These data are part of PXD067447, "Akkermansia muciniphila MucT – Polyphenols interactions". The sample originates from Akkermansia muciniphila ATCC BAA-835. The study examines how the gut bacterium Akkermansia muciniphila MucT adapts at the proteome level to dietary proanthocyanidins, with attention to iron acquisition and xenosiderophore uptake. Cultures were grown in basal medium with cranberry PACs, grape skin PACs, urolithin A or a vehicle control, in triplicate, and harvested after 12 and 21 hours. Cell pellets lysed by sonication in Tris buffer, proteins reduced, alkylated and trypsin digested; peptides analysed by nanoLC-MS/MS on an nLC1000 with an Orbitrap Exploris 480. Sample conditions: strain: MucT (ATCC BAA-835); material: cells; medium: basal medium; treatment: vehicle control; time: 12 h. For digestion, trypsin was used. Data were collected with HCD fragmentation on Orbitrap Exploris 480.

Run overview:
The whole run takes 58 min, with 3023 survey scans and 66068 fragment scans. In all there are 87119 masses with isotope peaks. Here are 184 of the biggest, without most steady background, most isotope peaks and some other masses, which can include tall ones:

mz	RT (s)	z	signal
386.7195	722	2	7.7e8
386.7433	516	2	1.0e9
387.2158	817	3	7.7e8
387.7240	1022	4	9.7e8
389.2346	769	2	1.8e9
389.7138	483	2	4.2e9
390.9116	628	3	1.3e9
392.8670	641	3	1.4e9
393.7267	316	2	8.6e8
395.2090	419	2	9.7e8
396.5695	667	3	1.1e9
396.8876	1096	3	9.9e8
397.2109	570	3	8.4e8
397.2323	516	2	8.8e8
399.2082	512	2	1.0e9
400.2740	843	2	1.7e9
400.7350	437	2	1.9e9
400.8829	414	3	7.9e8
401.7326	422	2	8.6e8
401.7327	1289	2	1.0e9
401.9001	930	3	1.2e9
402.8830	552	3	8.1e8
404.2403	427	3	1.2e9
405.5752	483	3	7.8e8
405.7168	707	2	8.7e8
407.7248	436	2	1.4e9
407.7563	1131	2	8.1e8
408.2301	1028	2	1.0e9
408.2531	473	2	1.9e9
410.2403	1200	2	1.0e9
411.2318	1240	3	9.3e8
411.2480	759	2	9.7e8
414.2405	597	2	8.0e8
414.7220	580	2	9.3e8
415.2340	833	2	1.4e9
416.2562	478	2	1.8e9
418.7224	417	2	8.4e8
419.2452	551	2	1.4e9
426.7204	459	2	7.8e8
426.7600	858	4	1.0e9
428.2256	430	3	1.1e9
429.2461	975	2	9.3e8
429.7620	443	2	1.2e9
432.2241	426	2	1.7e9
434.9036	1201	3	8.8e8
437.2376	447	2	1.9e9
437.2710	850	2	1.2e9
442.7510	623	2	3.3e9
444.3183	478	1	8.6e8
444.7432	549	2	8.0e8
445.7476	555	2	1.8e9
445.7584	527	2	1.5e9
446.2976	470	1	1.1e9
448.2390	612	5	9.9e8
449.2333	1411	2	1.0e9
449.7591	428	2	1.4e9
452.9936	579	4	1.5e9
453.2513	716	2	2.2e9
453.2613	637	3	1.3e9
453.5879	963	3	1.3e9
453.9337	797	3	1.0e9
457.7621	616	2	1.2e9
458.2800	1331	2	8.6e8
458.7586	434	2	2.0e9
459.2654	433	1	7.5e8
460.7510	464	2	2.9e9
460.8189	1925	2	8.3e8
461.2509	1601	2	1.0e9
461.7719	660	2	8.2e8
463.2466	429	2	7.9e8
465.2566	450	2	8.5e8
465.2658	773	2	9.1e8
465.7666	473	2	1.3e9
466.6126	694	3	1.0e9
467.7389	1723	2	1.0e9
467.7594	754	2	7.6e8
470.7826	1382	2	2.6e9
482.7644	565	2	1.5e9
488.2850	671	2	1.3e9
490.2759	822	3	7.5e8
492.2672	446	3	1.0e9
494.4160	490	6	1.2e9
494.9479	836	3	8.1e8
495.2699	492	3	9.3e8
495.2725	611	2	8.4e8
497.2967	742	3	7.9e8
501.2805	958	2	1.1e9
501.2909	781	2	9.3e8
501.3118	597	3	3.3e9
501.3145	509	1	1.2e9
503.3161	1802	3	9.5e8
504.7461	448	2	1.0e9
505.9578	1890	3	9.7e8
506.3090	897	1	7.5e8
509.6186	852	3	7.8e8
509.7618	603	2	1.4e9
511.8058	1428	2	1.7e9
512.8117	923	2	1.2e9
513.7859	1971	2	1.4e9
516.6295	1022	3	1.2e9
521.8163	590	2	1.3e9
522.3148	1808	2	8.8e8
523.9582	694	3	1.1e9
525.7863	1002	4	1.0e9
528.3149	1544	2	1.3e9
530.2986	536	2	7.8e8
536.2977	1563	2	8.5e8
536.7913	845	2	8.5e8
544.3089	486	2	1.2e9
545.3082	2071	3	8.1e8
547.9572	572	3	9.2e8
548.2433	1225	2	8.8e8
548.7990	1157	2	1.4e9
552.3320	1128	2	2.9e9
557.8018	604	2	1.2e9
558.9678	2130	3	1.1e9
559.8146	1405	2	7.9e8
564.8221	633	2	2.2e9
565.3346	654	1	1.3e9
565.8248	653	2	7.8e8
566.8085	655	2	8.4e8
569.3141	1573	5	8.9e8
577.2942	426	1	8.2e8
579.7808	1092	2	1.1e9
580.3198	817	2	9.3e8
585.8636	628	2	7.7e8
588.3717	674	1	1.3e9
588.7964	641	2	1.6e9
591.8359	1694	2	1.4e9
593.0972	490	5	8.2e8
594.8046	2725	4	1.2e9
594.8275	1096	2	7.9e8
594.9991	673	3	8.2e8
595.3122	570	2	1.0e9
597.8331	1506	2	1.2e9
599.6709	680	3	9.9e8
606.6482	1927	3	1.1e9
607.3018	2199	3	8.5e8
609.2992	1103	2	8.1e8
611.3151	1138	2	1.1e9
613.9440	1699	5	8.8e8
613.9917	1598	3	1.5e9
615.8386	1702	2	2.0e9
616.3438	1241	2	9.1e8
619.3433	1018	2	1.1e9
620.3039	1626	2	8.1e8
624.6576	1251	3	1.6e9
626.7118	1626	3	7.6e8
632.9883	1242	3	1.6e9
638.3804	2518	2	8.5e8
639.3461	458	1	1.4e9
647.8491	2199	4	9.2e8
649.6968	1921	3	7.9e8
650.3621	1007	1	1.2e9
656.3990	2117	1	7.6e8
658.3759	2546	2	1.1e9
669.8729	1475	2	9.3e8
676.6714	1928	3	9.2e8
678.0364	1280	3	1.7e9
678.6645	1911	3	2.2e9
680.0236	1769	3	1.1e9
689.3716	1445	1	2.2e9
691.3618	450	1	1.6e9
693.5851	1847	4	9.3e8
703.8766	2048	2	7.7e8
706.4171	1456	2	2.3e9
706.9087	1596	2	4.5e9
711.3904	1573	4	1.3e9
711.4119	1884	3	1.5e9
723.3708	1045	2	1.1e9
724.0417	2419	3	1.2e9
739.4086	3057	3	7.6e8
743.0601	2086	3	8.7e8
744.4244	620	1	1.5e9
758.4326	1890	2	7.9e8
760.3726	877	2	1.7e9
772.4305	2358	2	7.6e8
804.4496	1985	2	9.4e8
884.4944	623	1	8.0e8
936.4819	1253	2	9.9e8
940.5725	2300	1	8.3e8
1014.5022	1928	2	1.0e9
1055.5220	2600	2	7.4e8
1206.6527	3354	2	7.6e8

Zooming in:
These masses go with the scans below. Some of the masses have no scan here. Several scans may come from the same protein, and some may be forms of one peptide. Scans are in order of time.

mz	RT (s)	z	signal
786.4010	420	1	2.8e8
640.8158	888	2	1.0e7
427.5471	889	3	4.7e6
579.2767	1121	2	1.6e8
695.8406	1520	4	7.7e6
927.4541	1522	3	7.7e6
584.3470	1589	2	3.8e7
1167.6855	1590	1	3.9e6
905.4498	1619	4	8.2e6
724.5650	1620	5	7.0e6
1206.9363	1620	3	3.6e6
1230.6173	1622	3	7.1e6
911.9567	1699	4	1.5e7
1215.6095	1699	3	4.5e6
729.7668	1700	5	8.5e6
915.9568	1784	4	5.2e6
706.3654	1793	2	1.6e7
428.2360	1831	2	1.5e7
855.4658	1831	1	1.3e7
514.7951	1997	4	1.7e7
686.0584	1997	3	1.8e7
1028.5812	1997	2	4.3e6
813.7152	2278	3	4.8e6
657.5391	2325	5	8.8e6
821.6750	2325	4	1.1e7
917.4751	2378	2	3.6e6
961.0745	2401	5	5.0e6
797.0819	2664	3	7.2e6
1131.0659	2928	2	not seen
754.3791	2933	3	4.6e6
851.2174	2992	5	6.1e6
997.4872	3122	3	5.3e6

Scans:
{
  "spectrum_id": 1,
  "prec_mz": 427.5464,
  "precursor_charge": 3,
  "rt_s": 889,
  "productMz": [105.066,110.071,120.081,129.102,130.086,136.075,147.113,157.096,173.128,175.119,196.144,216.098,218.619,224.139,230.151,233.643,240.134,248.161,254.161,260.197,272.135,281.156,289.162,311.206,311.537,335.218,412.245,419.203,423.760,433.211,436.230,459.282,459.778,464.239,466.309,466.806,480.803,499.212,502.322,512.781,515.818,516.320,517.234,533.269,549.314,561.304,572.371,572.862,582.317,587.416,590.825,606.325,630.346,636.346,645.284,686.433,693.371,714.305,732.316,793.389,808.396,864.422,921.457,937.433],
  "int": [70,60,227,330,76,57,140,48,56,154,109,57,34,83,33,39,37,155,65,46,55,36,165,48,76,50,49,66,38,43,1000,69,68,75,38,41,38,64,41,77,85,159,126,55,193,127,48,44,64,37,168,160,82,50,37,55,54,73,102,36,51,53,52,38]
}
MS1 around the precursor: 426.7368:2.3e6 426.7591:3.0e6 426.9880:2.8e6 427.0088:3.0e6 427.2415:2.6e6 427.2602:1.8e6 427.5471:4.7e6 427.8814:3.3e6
Proposed sequence: SQKEDGSIFNR 99%
From: Cycloartenol synthase-like protein (Amuc_0525, B2UNZ3)
Annotation:
436.230 y3
120.081 F immonium
549.314 y4
289.162 y2
175.119 y1
732.316 b7
714.305 b7-H2O
419.203 y3-NH3
216.098 b2
272.135 y2-NH3
533.269 y9++
693.371 y6
808.396 y7
636.346 y5
937.433 y8
645.284 b6
218.619 y3++

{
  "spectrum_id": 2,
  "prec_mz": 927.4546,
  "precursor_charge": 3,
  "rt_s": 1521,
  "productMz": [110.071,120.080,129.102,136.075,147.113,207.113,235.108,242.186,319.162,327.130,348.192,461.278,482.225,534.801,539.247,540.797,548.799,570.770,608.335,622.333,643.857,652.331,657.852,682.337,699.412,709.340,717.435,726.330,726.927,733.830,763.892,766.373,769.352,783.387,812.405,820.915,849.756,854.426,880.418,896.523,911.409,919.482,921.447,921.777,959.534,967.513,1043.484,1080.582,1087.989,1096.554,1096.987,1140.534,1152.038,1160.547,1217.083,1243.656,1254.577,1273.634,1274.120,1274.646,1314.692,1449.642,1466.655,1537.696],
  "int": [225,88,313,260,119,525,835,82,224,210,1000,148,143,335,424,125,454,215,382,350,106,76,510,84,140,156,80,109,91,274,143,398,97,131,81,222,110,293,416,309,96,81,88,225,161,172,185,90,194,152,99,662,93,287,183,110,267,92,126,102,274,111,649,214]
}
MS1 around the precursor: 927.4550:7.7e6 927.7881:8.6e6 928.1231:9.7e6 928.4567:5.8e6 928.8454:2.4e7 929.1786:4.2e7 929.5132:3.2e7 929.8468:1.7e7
Proposed sequence: AYLIKQQNHFAPDNPYNGGIGYGDK 99%
From: Cycloartenol synthase-like protein (Amuc_0525, B2UNZ3)
Annotation:
348.192 b3
235.108 b2
1140.534 y11
1466.655 y14
207.113 a2
657.852 b11++
548.799 b9++
539.247 y5
880.418 y9
766.373 y8
622.333 b10++
129.102 y1-H2O
1160.547 y21++
1314.692 b11
733.830 y14++
1254.577 y12
136.075 Y immonium
110.071 H immonium
921.777 p-NH3+++
319.162 y3
820.915 b14++
570.770 y11++
1537.696 y15
327.130 internal PDN
1087.989 y20-NH3++
1043.484 y10
1217.083 y22++
959.534 b8
461.278 b4
763.892 b13++
482.225 y4
147.113 y1
1449.642 y14-NH3
1243.656 b10
769.352 y15++
911.409 y17++
1152.038 y21-NH3++
1273.634 y23++
120.080 F immonium
921.447 p-H2O+++
242.186 internal IK
812.405 b14-NH3++
717.435 b6
652.331 y6

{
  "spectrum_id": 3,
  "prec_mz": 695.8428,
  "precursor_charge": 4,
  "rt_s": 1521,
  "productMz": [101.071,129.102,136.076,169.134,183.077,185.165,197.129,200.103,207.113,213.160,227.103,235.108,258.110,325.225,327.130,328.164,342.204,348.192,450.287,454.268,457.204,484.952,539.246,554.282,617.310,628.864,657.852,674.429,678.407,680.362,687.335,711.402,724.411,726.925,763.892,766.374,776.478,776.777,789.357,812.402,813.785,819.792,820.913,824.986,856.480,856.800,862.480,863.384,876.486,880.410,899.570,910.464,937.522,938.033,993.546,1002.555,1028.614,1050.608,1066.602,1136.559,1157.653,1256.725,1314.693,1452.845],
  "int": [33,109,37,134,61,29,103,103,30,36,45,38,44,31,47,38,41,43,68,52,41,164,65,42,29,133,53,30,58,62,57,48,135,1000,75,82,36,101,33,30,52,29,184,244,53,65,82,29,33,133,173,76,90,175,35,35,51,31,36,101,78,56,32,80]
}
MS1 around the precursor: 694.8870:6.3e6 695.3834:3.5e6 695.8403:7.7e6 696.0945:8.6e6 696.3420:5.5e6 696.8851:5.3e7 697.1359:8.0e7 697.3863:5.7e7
The same neutral mass as scan 2, at another charge and at about the same time. Shared peaks include that scan's b3, b11, b11++, b13++, b14++, y5, y8 and y9.
Proposed sequence: AYLIKQQNHFAPDNPYNGGIGYGDK 90%
From: Cycloartenol synthase-like protein (Amuc_0525, B2UNZ3)
Annotation:
820.913 b14++
880.410 y9
129.102 y1-H2O
766.374 y8
763.892 b13++
539.246 y5
657.852 b11++
348.192 b3
235.108 b2
136.076 Y immonium
101.071 Q immonium
1314.693 b11
812.402 b14-NH3++
207.113 a2
863.384 y9-NH3
Probable second peptide in the scan: VLELGGVPTTHIR/2 at m/z 696.41, with b2 213.160, b3 342.204, y6 724.411, y9 937.522, y10 1050.608

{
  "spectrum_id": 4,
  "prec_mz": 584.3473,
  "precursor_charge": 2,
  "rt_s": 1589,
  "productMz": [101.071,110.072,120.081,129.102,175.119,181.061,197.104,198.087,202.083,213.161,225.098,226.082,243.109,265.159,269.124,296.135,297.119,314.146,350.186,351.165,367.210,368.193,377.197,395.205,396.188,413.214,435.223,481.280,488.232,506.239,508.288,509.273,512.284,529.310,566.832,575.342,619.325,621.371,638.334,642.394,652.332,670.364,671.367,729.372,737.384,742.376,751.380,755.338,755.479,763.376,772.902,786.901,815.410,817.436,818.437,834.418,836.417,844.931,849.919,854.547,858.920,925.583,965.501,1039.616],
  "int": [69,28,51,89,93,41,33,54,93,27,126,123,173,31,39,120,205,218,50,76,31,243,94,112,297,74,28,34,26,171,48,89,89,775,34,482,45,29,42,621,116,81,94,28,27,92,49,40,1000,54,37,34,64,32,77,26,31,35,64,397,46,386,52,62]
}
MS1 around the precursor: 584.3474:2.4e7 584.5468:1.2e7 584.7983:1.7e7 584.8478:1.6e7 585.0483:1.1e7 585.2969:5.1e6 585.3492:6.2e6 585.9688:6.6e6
Proposed sequence: QNAVILPSGIR 99%
From: Uncharacterized protein (Amuc_1988, B2UNT3)
Annotation:
755.479 y7
529.310 y5
642.394 y6
575.342 p-H2O++
854.547 y8
925.583 y9
396.188 b4-NH3
314.146 b3
297.119 b3-NH3
243.109 b2
225.098 b2-H2O
226.082 b2-NH3
296.135 b3-H2O
395.205 b4-H2O
175.119 y1
512.284 y5-NH3
509.273 b5-NH3
413.214 b4
101.071 a1
508.288 b5-H2O
265.159 y5++
621.371 b6-H2O
213.161 internal VI
Probable second peptide in the scan: VKERGDRWFEPTAGSLEAMR/4 at m/z 584.55, with y3 377.197, y4 506.239, y5 619.325, y7 763.376, y8 834.418

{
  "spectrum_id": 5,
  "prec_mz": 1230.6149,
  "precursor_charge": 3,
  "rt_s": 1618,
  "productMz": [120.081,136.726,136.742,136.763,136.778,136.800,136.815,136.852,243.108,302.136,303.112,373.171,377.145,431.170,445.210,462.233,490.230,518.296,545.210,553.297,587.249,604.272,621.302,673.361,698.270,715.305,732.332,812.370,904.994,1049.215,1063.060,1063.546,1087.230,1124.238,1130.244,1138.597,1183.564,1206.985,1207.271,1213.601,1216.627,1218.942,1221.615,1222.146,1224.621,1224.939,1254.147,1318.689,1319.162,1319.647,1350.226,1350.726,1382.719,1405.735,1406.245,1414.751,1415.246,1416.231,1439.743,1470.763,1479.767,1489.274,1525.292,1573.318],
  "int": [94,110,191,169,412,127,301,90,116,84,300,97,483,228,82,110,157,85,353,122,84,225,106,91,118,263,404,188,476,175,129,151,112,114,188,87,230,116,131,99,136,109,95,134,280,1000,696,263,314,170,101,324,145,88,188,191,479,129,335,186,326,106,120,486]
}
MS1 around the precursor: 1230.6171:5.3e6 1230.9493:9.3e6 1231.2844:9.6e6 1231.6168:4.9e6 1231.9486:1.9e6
Proposed sequence: C(pam)QQNPAVNKEPWVSNDKSQLGGFVYRPGVSSAR 40%
From: Cycloartenol synthase-like protein (Amuc_0525, B2UNZ3), if the peptide is right
Annotation:
1224.939 p-NH3+++
1254.147 y23++
1573.318 y29++
904.994 y17++
545.210 b4
1439.743 y26++
303.112 b2
1224.621 p-H2O+++
1318.689 y24++
1183.564 b10
431.170 b3
812.370 b7
1382.719 y25++
1063.060 y20++
243.108 internal QN
1087.230 y30+++
1489.274 y27++
1221.615 y11-NH3
120.081 F immonium
673.361 y7

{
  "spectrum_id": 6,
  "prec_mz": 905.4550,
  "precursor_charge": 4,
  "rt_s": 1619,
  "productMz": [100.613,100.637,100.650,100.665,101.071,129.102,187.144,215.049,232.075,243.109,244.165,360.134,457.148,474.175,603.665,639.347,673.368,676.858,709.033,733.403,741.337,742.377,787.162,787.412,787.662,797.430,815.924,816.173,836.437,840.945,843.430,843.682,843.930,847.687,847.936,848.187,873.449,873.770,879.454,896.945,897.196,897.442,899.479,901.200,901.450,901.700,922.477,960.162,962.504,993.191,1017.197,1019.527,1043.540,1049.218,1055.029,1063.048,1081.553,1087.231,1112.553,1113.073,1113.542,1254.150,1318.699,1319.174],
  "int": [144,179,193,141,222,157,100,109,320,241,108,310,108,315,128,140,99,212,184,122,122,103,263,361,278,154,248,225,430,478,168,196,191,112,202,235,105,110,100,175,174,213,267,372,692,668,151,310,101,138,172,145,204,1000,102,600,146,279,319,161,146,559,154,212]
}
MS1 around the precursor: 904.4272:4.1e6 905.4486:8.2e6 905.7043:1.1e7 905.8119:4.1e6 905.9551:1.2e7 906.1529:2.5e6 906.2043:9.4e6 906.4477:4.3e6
Proposed sequence: CQQNPAVNKEPWVSNDKSQLGGFVYRPGVSSAR 99%
From: Cycloartenol synthase-like protein (Amuc_0525, B2UNZ3)
Annotation:
1049.218 y29+++
901.450 p-NH3++++ isotope
901.700 p-NH3++++ 2nd isotope
1063.048 y20++
1254.150 y23++
840.945 y16++
836.437 y23+++
901.200 p-NH3++++
232.075 b2
474.175 b4
360.134 b3
960.162 y26+++
1087.231 y30+++
243.109 internal QN
848.187 y31++++ 2nd isotope
101.071 Q immonium
676.858 y13++
847.936 y31++++ isotope
709.033 y20+++
797.430 y15++
1019.527 y19++
639.347 y12-H2O++
993.191 y27+++
603.665 y17+++
741.337 b7
733.403 y14++
847.687 y31++++
215.049 b2-NH3
457.148 b4-NH3
962.504 y18++
879.454 y24+++
673.368 y7

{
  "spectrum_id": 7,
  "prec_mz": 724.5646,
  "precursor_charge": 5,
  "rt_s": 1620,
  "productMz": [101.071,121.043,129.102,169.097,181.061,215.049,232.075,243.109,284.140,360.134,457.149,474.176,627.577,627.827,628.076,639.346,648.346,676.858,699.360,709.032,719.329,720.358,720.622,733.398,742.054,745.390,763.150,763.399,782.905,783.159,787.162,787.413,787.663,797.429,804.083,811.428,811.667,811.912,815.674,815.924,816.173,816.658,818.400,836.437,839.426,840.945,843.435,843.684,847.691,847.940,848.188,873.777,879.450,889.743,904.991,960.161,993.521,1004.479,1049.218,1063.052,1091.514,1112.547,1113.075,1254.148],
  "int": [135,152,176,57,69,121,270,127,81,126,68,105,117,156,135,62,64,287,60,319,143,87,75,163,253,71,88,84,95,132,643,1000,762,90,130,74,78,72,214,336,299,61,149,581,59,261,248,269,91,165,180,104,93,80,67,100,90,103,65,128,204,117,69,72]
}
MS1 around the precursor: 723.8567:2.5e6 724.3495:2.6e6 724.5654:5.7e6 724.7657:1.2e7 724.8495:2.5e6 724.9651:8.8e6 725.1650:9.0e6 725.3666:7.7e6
Same neutral mass as scan 6, at another charge and at about the same time. The peaks in common include that scan's y16++, y20++, y20+++, y23++, y23+++, y24+++, y26+++ and y29+++.
Proposed sequence: CQQNPAVNKEPWVSNDKSQLGGFVYRPGVSSAR 90%
From: Cycloartenol synthase-like protein (Amuc_0525, B2UNZ3)
Annotation:
836.437 y23+++
709.032 y20+++
676.858 y13++
232.075 b2
840.945 y16++
742.054 y21+++
733.398 y14++
101.071 Q immonium
804.083 y22+++
1063.052 y20++
360.134 b3
215.049 b2-NH3
474.176 b4
1004.479 b18-H2O++
960.161 y26+++
879.450 y24+++
797.429 y15++
1254.148 y23++
457.149 b4-NH3
904.991 y17++
1049.218 y29+++
648.346 y12++
639.346 y12-H2O++

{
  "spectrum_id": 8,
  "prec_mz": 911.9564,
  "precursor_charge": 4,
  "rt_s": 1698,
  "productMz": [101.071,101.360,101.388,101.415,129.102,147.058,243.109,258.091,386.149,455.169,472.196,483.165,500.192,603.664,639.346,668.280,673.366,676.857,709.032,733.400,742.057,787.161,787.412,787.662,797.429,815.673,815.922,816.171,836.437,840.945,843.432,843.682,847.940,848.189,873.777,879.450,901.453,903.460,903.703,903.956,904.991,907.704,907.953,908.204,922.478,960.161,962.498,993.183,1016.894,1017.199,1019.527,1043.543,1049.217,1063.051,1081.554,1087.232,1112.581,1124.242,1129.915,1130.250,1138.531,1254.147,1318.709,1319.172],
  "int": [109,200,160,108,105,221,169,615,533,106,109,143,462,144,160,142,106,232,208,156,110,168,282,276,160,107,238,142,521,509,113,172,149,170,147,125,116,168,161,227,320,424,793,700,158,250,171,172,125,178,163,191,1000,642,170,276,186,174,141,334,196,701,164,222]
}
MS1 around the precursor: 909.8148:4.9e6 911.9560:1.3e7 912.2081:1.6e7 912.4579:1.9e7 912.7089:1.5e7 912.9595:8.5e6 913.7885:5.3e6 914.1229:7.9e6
Against scan 6, this peptide measures about 26.01 Da heavier. Recurring here: scan 6's y20+++, y23++, y23+++, y24+++, y26+++, y27+++, y29+++ and y30+++. Shifted by that mass: that scan's b3 to 386.149, b4 to 500.192.
Proposed sequence: (+26)-CQQNPAVNKEPWVSNDKSQLGGFVYRPGVSSAR 90%
From: Cycloartenol synthase-like protein (Amuc_0525, B2UNZ3)
Annotation:
1049.217 y29+++
907.953 p-NH3++++ isotope
1254.147 y23++
908.204 p-NH3++++ 2nd isotope
1063.051 y20++
258.091 b2
386.149 b3
836.437 y23+++
840.945 y16++
500.192 b4
907.704 p-NH3++++
1130.250 y31+++ isotope
904.991 y17++
1087.232 y30+++
960.161 y26+++
815.922 y30++++ isotope
676.857 y13++
709.032 y20+++
1138.531 b10
1112.581 y21++
993.183 y27+++
962.498 y18++
243.109 internal QN
1019.527 y19++
797.429 y15++
639.346 y12-H2O++
733.400 y14++
603.664 y17+++
483.165 b4-NH3
816.171 y30++++ 2nd isotope
668.280 b6
1129.915 y31+++
879.450 y24+++
742.057 y21+++
101.071 Q immonium
472.196 a4
815.673 y30++++
673.366 y7

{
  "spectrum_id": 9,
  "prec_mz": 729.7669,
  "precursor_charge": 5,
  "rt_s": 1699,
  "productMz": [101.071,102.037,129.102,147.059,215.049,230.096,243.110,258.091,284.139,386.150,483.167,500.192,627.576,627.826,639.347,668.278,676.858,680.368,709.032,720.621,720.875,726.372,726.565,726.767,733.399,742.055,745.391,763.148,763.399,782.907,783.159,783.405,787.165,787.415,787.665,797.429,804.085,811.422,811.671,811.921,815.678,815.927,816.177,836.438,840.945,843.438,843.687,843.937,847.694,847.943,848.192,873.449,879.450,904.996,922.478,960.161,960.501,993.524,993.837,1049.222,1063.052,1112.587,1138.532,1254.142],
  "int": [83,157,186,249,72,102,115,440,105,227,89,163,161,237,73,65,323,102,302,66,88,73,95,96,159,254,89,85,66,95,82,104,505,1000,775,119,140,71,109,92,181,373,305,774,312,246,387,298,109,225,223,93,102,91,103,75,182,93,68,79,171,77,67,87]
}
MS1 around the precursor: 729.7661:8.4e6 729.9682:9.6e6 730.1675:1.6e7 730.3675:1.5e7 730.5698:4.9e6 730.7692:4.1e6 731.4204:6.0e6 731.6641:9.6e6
Proposed sequence: (+26)-CQQNPAVNKEPWVSNDKSQLGGFVYRPGVSSAR 35%
From: Cycloartenol synthase-like protein (Amuc_0525, B2UNZ3), if the peptide is right
Annotation:
836.438 y23+++
258.091 b2
676.858 y13++
840.945 y16++
709.032 y20+++
742.055 y21+++
386.150 b3
960.501 y26+++ isotope
1063.052 y20++
500.192 b4
733.399 y14++
102.037 a1
804.085 y22+++
797.429 y15++
879.450 y24+++
230.096 a2
904.996 y17++
483.167 b4-NH3
1254.142 y23++
101.071 Q immonium
1049.222 y29+++
1112.587 y21++
960.161 y26+++
639.347 y12-H2O++
1138.532 b10
668.278 b6

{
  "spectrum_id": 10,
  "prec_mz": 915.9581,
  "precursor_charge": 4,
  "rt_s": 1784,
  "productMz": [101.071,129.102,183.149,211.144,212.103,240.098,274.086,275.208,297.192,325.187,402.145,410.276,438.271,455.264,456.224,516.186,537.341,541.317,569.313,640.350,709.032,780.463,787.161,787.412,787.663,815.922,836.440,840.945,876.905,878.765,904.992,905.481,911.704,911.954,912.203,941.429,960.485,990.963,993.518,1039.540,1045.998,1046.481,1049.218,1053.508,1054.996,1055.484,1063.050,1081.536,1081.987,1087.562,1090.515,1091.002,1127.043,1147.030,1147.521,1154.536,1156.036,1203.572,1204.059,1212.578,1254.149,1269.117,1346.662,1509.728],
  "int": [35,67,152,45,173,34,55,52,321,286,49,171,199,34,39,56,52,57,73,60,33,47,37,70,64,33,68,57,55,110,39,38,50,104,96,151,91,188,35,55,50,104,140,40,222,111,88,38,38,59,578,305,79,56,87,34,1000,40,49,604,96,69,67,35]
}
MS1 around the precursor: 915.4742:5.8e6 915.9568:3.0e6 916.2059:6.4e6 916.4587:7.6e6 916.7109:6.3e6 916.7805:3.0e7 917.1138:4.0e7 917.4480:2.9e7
Compared with scan 6, the neutral mass is about 42.01 Da heavier. The peaks in common include scan 6's y16++, y20++, y20+++, y23++, y23+++ and y29+++. Moved by the same mass: that scan's b2 to 274.086, b3 to 402.145, b4 to 516.186.
Proposed sequence: (ac)-CQQNPAVNKEPWVSNDKSQLGGFVYRPGVSSAR 60%
From: Cycloartenol synthase-like protein (Amuc_0525, B2UNZ3), if the peptide is right
Annotation:
990.963 b17++
1049.218 y29+++
911.954 p-NH3++++ isotope
1254.149 y23++
912.203 p-NH3++++ 2nd isotope
1063.050 y20++
836.440 y23+++
840.945 y16++
516.186 b4
274.086 b2
911.704 p-NH3++++
402.145 b3
1203.572 b22-NH3++
904.992 y17++
101.071 Q immonium
1154.536 b10
709.032 y20+++

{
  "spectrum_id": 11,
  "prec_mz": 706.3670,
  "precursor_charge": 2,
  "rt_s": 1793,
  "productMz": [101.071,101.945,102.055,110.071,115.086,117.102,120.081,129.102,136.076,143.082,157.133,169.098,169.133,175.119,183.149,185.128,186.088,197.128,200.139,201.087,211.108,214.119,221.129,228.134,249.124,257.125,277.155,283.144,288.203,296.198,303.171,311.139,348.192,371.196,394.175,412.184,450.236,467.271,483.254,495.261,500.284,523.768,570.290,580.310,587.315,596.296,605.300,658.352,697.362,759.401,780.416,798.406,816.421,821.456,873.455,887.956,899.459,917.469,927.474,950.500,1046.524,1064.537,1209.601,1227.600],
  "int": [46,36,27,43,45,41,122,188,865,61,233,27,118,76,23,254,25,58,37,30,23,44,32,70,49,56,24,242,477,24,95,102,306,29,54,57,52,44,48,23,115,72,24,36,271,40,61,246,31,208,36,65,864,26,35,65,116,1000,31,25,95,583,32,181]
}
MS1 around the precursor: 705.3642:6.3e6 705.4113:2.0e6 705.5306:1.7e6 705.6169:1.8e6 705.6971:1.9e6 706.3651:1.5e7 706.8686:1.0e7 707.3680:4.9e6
Proposed sequence: ALYFTGTASPDLR 99%
From: Uncharacterized protein (Amuc_1988, B2UNT3)
Annotation:
917.469 y9
136.076 Y immonium
816.421 y8
1064.537 y10
288.203 y2
348.192 b3
587.315 y5
185.128 b2
658.352 y6
283.144 internal YF-CO
157.133 a2
759.401 y7
1227.600 y11
120.081 F immonium
899.459 y9-H2O
500.284 y4
311.139 internal YF
1046.524 y10-H2O
175.119 y1
523.768 y10-H2O++
798.406 y8-H2O
605.300 y11-H2O++
412.184 internal YFT
394.175 internal YFT-H2O
450.236 y9-H2O++
249.124 internal FT
483.254 y4-NH3
221.129 internal FT-CO
1209.601 y11-H2O
697.362 p-H2O++
371.196 y7-H2O++
277.155 internal LY
570.290 y5-NH3
495.261 b4

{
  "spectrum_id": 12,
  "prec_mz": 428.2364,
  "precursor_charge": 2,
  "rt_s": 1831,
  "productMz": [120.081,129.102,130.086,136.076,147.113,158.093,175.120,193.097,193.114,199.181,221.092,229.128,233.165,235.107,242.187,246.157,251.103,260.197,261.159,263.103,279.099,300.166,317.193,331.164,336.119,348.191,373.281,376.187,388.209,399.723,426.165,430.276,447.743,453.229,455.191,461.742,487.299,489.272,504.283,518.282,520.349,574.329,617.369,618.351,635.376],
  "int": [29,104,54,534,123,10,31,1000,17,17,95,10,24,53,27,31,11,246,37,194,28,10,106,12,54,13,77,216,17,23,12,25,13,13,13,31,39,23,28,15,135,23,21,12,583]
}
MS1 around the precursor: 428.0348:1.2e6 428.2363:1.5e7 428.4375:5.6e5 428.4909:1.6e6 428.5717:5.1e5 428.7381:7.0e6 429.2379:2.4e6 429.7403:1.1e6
Proposed sequence: GYDFILK 99%
From: Cycloartenol synthase-like protein (Amuc_0525, B2UNZ3)
Annotation:
193.097 a2
635.376 y5
136.076 Y immonium
260.197 y2
376.187 internal DFI
263.103 internal DF
520.349 y4
147.113 y1
129.102 y1-H2O
221.092 b2
373.281 y3
336.119 b3
130.086 y1-NH3
235.107 internal DF-CO
261.159 internal FI
120.081 F immonium
279.099 internal YD
242.187 y2-H2O
233.165 internal FI-CO
399.723 y6++
489.272 internal DFIL
617.369 y5-H2O
618.351 y5-NH3
426.165 internal YDF
251.103 internal YD-CO

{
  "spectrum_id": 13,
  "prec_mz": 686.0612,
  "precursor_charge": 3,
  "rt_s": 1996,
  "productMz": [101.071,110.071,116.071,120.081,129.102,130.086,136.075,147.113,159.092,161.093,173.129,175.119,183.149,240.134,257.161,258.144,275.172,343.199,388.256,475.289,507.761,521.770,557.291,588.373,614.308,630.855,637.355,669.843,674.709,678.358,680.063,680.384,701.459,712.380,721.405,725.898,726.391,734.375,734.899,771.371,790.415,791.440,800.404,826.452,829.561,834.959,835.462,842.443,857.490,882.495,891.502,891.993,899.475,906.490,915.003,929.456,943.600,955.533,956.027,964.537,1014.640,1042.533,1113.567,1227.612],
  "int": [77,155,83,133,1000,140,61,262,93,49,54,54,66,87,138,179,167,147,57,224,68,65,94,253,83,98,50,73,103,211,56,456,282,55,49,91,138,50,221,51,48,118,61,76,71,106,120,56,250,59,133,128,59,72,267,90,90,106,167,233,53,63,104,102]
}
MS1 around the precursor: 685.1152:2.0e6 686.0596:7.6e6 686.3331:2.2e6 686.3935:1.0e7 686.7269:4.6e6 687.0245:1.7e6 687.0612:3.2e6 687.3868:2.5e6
Proposed sequence: KVDWRDELANKLISIQK 99%
From: Cycloartenol synthase-like protein (Amuc_0525, B2UNZ3)
Annotation:
129.102 y1-H2O
680.384 p-NH3+++
701.459 y6
915.003 y15++
147.113 y1
588.373 y5
857.490 y14++
964.537 y16++
475.289 y4
734.899 b12++
678.358 b11++
258.144 y2-NH3
956.027 y16-NH3++
275.172 y2
343.199 b3
130.086 y1-NH3
726.391 b12-NH3++
257.161 y2-H2O
891.502 b15++
835.462 b14++ isotope
791.440 b13++
834.959 b14++
955.533 b16++
1113.567 b9
1227.612 b10
557.291 b9++
159.092 W immonium
725.898 b12-H2O++
943.600 y8
929.456 b7
614.308 b10++
101.071 Q immonium
826.452 b14-NH3++
669.843 b11-NH3++
906.490 y15-NH3++
829.561 y7
521.770 b8++
1042.533 b8
800.404 b6
882.495 b15-H2O++
388.256 y3
680.063 p-H2O+++
1014.640 y9

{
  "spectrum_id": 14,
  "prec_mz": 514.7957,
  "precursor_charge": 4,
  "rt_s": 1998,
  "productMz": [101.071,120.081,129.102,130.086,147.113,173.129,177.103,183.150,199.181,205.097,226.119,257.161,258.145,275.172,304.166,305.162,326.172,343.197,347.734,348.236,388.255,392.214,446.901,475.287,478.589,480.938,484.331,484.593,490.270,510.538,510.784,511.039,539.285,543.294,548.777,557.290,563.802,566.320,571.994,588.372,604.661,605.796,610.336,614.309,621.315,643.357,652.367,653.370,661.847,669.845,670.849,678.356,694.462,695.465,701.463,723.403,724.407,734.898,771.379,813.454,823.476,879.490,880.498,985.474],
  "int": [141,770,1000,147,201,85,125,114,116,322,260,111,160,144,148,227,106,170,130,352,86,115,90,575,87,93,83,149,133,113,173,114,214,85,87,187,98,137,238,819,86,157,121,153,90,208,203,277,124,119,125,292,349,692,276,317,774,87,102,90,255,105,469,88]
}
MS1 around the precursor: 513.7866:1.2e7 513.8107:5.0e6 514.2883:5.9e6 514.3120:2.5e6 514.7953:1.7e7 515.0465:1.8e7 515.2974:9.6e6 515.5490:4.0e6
Same neutral mass as scan 13, at another charge and at about the same time. Recurring here: that scan's b10++, b11++, b12++, y1, y2, y3, y4 and y5.
Proposed sequence: KVDWRDELANKLISIQK 99%
From: Cycloartenol synthase-like protein (Amuc_0525, B2UNZ3)
Annotation:
129.102 y1-H2O
588.372 y5
475.287 y4
678.356 b11++
571.994 y14+++
643.357 y16+++
147.113 y1
557.290 b9++
343.197 b3
258.145 y2-NH3
605.796 b10-NH3++
614.309 b10++
130.086 y1-NH3
275.172 y2
101.071 Q immonium
490.270 b12+++
610.336 y15+++
669.845 b11-NH3++
510.538 p-NH3++++
257.161 y2-H2O
326.172 b3-NH3
548.777 b9-NH3++
734.898 b12++
388.255 y3
Probable second peptide in the scan: FGVALFGSTK/2 at m/z 513.79, with b2 205.097, b3 304.166, y4 392.214, y5 539.285, y6 652.367, y7 723.403, y9 879.490

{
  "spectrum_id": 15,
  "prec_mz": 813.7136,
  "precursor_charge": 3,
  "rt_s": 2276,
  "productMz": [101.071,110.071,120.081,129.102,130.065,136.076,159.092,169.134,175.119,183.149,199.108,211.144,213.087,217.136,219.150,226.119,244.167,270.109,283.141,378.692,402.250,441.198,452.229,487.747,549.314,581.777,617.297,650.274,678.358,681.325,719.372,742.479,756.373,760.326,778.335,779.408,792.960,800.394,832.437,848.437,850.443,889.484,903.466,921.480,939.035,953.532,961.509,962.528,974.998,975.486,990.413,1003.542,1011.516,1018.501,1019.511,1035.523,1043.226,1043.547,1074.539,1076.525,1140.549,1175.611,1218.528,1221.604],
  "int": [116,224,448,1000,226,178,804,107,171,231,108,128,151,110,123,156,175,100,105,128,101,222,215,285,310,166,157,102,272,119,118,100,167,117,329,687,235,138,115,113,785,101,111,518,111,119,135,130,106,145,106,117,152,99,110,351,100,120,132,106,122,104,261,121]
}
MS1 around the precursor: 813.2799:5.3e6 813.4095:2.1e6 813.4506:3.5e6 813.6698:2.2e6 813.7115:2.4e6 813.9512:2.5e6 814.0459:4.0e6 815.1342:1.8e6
Proposed sequence: DGKYGEQPDLDWNAATEFINR 99%
From: Cycloartenol synthase-like protein (Amuc_0525, B2UNZ3)
Annotation:
159.092 W immonium
850.443 y7
779.408 y6
921.480 y8
120.081 F immonium
1035.523 y9
778.335 b7
549.314 y4
678.358 y5
1218.528 b11
441.198 internal PDLD
136.076 Y immonium
175.119 y1
226.119 internal QP
213.087 internal PD
1221.604 y10
760.326 b7-H2O
101.071 Q immonium
832.437 y7-H2O
903.466 y8-H2O
1019.511 y9-NH3 isotope
990.413 b9
283.141 b3-H2O
650.274 b6
402.250 y3
1018.501 y9-NH3

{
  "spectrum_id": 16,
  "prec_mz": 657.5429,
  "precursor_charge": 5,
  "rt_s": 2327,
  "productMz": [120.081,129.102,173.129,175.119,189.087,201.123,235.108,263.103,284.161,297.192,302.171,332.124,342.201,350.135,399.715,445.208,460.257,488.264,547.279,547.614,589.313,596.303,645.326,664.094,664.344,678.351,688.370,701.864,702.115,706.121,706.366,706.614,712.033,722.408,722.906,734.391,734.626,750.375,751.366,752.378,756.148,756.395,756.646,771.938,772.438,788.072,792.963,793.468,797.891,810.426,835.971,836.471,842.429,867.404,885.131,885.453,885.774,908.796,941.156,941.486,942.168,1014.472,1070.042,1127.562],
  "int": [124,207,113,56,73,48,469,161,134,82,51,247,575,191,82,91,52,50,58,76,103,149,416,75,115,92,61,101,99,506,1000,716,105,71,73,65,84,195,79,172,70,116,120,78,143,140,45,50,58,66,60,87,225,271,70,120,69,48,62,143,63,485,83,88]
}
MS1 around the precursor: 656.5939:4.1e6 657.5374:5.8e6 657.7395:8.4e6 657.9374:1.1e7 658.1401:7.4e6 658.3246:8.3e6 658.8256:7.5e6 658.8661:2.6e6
Proposed sequence: DFSIPAKYLDTVFFAEQNRKDDSRPPAR 90%
From: Uncharacterized protein (Amuc_1988, B2UNT3)
Annotation:
342.201 y6++
235.108 a2
645.326 y16+++
332.124 b3-H2O
842.429 y21+++
750.375 y19+++
350.135 b3
263.103 b2
596.303 y15+++
941.486 y24+++ isotope
788.072 y20+++
120.081 F immonium
712.033 y18+++
678.351 y17+++
445.208 b4-H2O
297.192 internal PAK
399.715 y7++
547.614 y14+++ isotope
941.156 y24+++
688.370 internal PAKYLD
547.279 y14+++
175.119 y1
460.257 internal PAKY
908.796 y23+++
Probable second peptide in the scan: TSIFDYTCLPR/2 at m/z 658.33, with b2 189.087, b3 302.171, y4 488.264, y5 589.313, y6 752.378, y7 867.404, y8 1014.472, y9 1127.562

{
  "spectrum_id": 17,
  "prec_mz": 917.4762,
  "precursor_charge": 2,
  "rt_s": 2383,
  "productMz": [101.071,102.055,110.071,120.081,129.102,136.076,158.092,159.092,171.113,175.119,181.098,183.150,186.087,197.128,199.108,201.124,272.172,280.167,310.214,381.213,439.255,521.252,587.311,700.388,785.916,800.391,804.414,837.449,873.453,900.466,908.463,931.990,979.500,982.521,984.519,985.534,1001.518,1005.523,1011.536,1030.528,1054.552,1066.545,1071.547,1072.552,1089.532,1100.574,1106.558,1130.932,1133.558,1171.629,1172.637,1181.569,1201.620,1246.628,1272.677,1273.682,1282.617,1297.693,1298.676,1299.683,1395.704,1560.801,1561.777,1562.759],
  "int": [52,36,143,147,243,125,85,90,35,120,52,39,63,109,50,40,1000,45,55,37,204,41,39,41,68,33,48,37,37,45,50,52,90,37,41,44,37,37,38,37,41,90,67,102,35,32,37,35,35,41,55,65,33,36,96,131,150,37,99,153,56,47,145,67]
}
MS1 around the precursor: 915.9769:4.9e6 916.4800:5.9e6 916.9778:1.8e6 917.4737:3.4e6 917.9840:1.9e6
Proposed sequence: VQYRDMLGNERSIPR 45%
From: a variant or close relative of Uncharacterized protein (Amuc_1988, B2UNT3), if the peptide is right
Annotation:
272.172 y2
136.076 Y immonium
175.119 y1
158.092 y1-NH3
1562.759 b13
1172.637 y10
101.071 Q immonium
908.463 p-H2O++
102.055 E immonium

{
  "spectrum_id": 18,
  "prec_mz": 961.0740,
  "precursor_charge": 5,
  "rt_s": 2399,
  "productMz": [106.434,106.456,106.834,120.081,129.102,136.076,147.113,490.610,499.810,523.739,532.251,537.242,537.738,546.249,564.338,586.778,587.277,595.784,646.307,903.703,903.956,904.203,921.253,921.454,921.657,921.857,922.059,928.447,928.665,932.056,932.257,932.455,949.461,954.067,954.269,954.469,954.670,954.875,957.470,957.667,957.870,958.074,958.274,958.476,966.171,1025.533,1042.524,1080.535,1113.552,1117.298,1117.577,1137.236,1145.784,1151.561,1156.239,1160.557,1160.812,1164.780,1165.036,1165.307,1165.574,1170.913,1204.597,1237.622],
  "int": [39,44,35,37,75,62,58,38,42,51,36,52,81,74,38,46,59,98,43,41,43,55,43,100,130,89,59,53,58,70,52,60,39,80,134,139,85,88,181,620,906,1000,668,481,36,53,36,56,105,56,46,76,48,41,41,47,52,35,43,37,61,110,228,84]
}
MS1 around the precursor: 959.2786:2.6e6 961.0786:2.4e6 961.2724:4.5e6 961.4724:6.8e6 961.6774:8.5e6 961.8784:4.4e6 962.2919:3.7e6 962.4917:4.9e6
Proposed sequence: not identified

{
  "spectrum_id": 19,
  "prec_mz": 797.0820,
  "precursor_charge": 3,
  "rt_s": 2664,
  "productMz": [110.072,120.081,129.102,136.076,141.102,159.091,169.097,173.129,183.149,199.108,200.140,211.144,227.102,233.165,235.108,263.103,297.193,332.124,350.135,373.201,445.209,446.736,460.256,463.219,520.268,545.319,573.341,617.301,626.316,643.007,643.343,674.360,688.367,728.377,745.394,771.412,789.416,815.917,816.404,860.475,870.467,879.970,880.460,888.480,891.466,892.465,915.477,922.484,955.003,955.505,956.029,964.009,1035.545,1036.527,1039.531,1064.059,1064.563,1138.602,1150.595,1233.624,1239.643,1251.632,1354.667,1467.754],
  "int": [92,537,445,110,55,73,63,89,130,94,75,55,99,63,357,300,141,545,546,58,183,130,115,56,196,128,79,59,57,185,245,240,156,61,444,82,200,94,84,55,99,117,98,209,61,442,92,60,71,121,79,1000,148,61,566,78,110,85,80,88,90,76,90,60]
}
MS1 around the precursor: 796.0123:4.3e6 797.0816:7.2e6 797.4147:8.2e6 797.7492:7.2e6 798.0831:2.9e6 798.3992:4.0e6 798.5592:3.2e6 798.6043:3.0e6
Proposed sequence: DFSIPAKYLDTVFFAEQNRK 99%
From: Uncharacterized protein (Amuc_1988, B2UNT3)
Annotation:
964.009 y16++
1039.531 y8
350.135 b3
332.124 b3-H2O
120.081 F immonium
129.102 y1-H2O
745.394 y6
892.465 y7
235.108 a2
263.103 b2
674.360 y5
520.268 y8++
445.209 b4-H2O
688.367 internal PAKYLD
1035.545 b9
297.193 internal PAK
446.736 y7++
183.149 internal IP-CO
545.319 y4
955.505 y16-NH3++
879.970 y14++
460.256 internal PAKY
1064.563 y18++ isotope
136.076 Y immonium
815.917 y13++
915.477 y15++
1239.643 y10
1354.667 y11
1233.624 b11-H2O
1138.602 y9
573.341 internal PAKYL
1064.059 y18++
1251.632 b11
200.140 internal AK
955.003 y16-H2O++
169.097 internal PA
728.377 y6-NH3
1467.754 y12
373.201 y6++
626.316 b11++
463.219 b4
141.102 internal PA-CO
211.144 internal IP

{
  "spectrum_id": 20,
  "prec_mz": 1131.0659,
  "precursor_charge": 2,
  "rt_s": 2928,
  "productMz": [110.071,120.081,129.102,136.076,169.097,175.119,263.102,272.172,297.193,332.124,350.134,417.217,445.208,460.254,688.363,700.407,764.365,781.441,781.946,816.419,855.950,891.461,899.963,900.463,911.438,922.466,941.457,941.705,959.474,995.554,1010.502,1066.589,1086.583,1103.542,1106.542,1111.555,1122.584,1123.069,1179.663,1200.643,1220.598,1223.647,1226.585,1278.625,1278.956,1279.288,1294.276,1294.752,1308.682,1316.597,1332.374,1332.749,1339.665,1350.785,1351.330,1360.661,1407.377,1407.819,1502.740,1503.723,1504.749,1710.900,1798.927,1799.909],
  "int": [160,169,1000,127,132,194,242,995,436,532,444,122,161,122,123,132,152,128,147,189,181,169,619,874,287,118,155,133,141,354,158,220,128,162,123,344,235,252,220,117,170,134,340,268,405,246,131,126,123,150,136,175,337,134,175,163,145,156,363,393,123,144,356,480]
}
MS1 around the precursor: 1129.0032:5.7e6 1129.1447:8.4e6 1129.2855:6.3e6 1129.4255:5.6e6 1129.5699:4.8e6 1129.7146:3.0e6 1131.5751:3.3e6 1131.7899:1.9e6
Compared with scan 19, this peptide measures about 128.11 Da lighter. The peaks in common include scan 19's b2 and b3. Shifted by that mass: scan 19's y4 to 417.217 (y3 here), y7 to 764.365 (y6 here), y8 to 911.438 (y7 here), y9 to 1010.502 (y8 here), y10 to 1111.555 (y9 here).
Proposed sequence: DFSIPAKYLDTVFFAEQNR 99%
From: Uncharacterized protein (Amuc_1988, B2UNT3)
Annotation:
900.463 y15++ isotope
899.963 y15++
332.124 b3-H2O
350.134 b3
297.193 internal PAK
1502.740 y12
1798.927 y15
1111.555 y9
1226.585 y10
1339.665 y11
911.438 y7
263.102 b2
175.119 y1
120.081 F immonium
891.461 y15-NH3++
445.208 b4-H2O
1010.502 y8
764.365 y6
136.076 Y immonium
688.363 internal PAKYLD
417.217 y3
460.254 internal PAKY
922.466 b8

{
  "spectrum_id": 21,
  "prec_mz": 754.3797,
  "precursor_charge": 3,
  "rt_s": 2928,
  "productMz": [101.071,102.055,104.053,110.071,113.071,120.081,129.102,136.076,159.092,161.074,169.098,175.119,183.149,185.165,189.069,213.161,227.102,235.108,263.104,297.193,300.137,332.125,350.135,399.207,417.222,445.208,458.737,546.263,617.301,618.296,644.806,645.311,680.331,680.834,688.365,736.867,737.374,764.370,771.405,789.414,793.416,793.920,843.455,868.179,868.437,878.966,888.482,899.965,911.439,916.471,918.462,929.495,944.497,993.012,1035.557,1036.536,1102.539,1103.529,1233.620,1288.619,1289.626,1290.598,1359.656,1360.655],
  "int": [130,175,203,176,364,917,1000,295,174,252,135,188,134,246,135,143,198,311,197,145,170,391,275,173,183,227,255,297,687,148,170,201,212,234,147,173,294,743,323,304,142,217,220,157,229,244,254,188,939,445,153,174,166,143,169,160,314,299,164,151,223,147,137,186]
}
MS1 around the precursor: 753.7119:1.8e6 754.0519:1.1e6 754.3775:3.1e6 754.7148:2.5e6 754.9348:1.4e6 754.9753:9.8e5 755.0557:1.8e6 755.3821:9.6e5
Same neutral mass as scan 20, in a different charge state and at about the same time. The peaks in common include scan 20's b2, b3, y1, y3, y6, y7 and y15++.
Proposed sequence: DFSIPAKYLDTVFFAEQNR 99%
From: Uncharacterized protein (Amuc_1988, B2UNT3)
Annotation:
911.439 y7
120.081 F immonium
764.370 y6
617.301 y5
332.125 b3-H2O
235.108 a2
546.263 y4
136.076 Y immonium
350.135 b3
445.208 b4-H2O
263.104 b2
175.119 y1
899.965 y15++
417.222 y3
102.055 E immonium
399.207 y3-H2O
1035.557 b9
1233.620 b11-H2O
688.365 internal PAKYLD
297.193 internal PAK
101.071 Q immonium

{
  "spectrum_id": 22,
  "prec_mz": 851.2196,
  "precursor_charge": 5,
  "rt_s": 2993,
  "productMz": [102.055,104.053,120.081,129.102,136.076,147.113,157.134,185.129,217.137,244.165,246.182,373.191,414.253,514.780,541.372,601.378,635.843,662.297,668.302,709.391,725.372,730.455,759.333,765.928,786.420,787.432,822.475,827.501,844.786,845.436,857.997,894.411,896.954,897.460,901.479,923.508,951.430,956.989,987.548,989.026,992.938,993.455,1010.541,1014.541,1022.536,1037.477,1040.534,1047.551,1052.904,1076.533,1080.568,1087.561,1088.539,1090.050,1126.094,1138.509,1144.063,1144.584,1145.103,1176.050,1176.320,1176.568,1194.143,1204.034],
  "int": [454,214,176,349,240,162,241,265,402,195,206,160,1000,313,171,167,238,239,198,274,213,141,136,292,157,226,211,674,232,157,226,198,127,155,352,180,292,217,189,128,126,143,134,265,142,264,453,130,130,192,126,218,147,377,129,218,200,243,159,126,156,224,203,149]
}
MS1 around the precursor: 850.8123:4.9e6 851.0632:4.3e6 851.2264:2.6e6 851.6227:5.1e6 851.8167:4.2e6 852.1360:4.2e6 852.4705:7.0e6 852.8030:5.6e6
Proposed sequence: SQKEDGSIFNRGMSSYNTAVCMMALLAANKEEYAPAILK 90%
From: Cycloartenol synthase-like protein (Amuc_0525, B2UNZ3)
Annotation:
102.055 E immonium
1040.534 y19++
1090.050 y20++
129.102 y1-H2O
951.430 b17++
765.928 y14++
709.391 y13++
1037.477 b19++
136.076 Y immonium
857.997 y16++
1138.509 b21++
104.053 M immonium
822.475 y15++
668.302 b18+++
894.411 b16++
923.508 y17++
120.081 F immonium
541.372 y5
147.113 y1
1204.034 b22++
993.455 b18-NH3++
759.333 b21+++
989.026 y18++
992.938 b18-H2O++

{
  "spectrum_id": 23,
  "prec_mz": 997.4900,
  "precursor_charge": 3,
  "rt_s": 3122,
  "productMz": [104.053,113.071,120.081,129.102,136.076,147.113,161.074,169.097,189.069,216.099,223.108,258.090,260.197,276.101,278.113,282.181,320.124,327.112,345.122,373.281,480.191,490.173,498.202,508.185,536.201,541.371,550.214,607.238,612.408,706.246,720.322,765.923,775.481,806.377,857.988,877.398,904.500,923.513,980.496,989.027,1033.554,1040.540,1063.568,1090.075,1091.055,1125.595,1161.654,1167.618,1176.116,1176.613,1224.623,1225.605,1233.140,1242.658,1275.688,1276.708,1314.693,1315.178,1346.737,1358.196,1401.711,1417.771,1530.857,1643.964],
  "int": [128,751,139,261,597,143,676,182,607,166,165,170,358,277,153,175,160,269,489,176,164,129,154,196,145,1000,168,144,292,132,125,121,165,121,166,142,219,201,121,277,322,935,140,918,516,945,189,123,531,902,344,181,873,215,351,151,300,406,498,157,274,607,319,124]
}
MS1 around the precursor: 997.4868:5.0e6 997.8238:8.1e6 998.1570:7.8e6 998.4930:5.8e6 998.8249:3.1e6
Relative to scan 22, the neutral mass is about 1261.61 Da lighter. Recurring here: that scan's y1, y5, y14++, y16++, y17++, y18++ and y19++.
Proposed sequence: GMSSYNTAVCMMALLAANKEEYAPAILK 99%
From: Cycloartenol synthase-like protein (Amuc_0525, B2UNZ3)
Annotation:
541.371 y5
1125.595 y21++
1040.540 y19++
1090.075 y20++
1176.613 y22++ isotope
1233.140 y23++
161.074 a2
1417.771 y13
189.069 b2
136.076 Y immonium
1176.116 y22++
1346.737 y12
345.122 b4-H2O
260.197 y2
1275.688 y11
1224.623 y23-NH3++
1033.554 y9
1530.857 y14
612.408 y6
989.027 y18++
276.101 b3
1401.711 y26++
129.102 y1-H2O
904.500 y8
923.513 y17++
508.185 b5-H2O
1161.654 y10
169.097 internal AP
373.281 y3
282.181 internal PAI
258.090 b3-H2O
857.988 y16++
216.099 internal NT
775.481 y7
1358.196 y25++
278.113 internal YN
147.113 y1
104.053 M immonium
1643.964 y15
1167.618 y22-NH3++
765.923 y14++

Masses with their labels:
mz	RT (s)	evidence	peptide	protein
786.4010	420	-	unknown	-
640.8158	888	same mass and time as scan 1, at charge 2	SQKEDGSIFNR	Cycloartenol synthase-like protein (B2UNZ3)
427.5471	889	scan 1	SQKEDGSIFNR	Cycloartenol synthase-like protein (B2UNZ3)
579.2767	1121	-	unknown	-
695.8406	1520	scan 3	AYLIKQQNHFAPDNPYNGGIGYGDK	Cycloartenol synthase-like protein (B2UNZ3)
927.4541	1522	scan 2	AYLIKQQNHFAPDNPYNGGIGYGDK	Cycloartenol synthase-like protein (B2UNZ3)
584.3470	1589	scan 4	QNAVILPSGIR	Uncharacterized protein (B2UNT3)
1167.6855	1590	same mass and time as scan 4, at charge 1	QNAVILPSGIR	Uncharacterized protein (B2UNT3)
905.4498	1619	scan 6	CQQNPAVNKEPWVSNDKSQLGGFVYRPGVSSAR	Cycloartenol synthase-like protein (B2UNZ3)
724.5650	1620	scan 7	CQQNPAVNKEPWVSNDKSQLGGFVYRPGVSSAR	Cycloartenol synthase-like protein (B2UNZ3)
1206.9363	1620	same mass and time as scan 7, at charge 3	CQQNPAVNKEPWVSNDKSQLGGFVYRPGVSSAR	Cycloartenol synthase-like protein (B2UNZ3)
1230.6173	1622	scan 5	C(pam)QQNPAVNKEPWVSNDKSQLGGFVYRPGVSSAR (only a guess)	Cycloartenol synthase-like protein (B2UNZ3), if the peptide is right
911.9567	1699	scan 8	(+26)-CQQNPAVNKEPWVSNDKSQLGGFVYRPGVSSAR	Cycloartenol synthase-like protein (B2UNZ3)
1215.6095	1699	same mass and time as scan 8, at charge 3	(+26)-CQQNPAVNKEPWVSNDKSQLGGFVYRPGVSSAR	Cycloartenol synthase-like protein (B2UNZ3)
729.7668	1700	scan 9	(+26)-CQQNPAVNKEPWVSNDKSQLGGFVYRPGVSSAR (only a guess)	Cycloartenol synthase-like protein (B2UNZ3), if the peptide is right
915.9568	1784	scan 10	(ac)-CQQNPAVNKEPWVSNDKSQLGGFVYRPGVSSAR (uncertain)	Cycloartenol synthase-like protein (B2UNZ3), if the peptide is right
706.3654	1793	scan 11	ALYFTGTASPDLR	Uncharacterized protein (B2UNT3)
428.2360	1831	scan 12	GYDFILK	Cycloartenol synthase-like protein (B2UNZ3)
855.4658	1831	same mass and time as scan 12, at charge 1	GYDFILK	Cycloartenol synthase-like protein (B2UNZ3)
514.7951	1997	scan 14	KVDWRDELANKLISIQK	Cycloartenol synthase-like protein (B2UNZ3)
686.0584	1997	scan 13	KVDWRDELANKLISIQK	Cycloartenol synthase-like protein (B2UNZ3)
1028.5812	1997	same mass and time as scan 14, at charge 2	KVDWRDELANKLISIQK	Cycloartenol synthase-like protein (B2UNZ3)
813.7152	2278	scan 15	DGKYGEQPDLDWNAATEFINR	Cycloartenol synthase-like protein (B2UNZ3)
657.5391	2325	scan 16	DFSIPAKYLDTVFFAEQNRKDDSRPPAR	Uncharacterized protein (B2UNT3)
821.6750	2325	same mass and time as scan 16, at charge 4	DFSIPAKYLDTVFFAEQNRKDDSRPPAR	Uncharacterized protein (B2UNT3)
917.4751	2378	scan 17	VQYRDMLGNERSIPR (only a guess)	a variant or close relative of Uncharacterized protein (B2UNT3), if the peptide is right
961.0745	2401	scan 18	unknown	-
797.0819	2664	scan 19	DFSIPAKYLDTVFFAEQNRK	Uncharacterized protein (B2UNT3)
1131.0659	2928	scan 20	DFSIPAKYLDTVFFAEQNR	Uncharacterized protein (B2UNT3)
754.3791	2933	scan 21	DFSIPAKYLDTVFFAEQNR	Uncharacterized protein (B2UNT3)
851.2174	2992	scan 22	SQKEDGSIFNRGMSSYNTAVCMMALLAANKEEYAPAILK	Cycloartenol synthase-like protein (B2UNZ3)
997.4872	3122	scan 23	GMSSYNTAVCMMALLAANKEEYAPAILK	Cycloartenol synthase-like protein (B2UNZ3)

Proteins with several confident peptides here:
- Scans 1, 2, 3, 6, 7, 8, 12, 13, 14, 15, 22 and 23: 8 peptides of Cycloartenol synthase-like protein (Amuc_0525, B2UNZ3). These scans cover residues 98-143, 146-170, 197-250 and 339-355 of its 392 residues. Scans 5, 9 and 10 may belong here too.
- Scans 4, 11, 16, 19, 20 and 21: 5 peptides of Uncharacterized protein (Amuc_1988, B2UNT3). These scans cover residues 56-79 and 397-424 of its 480 residues. Scan 17 may belong here too.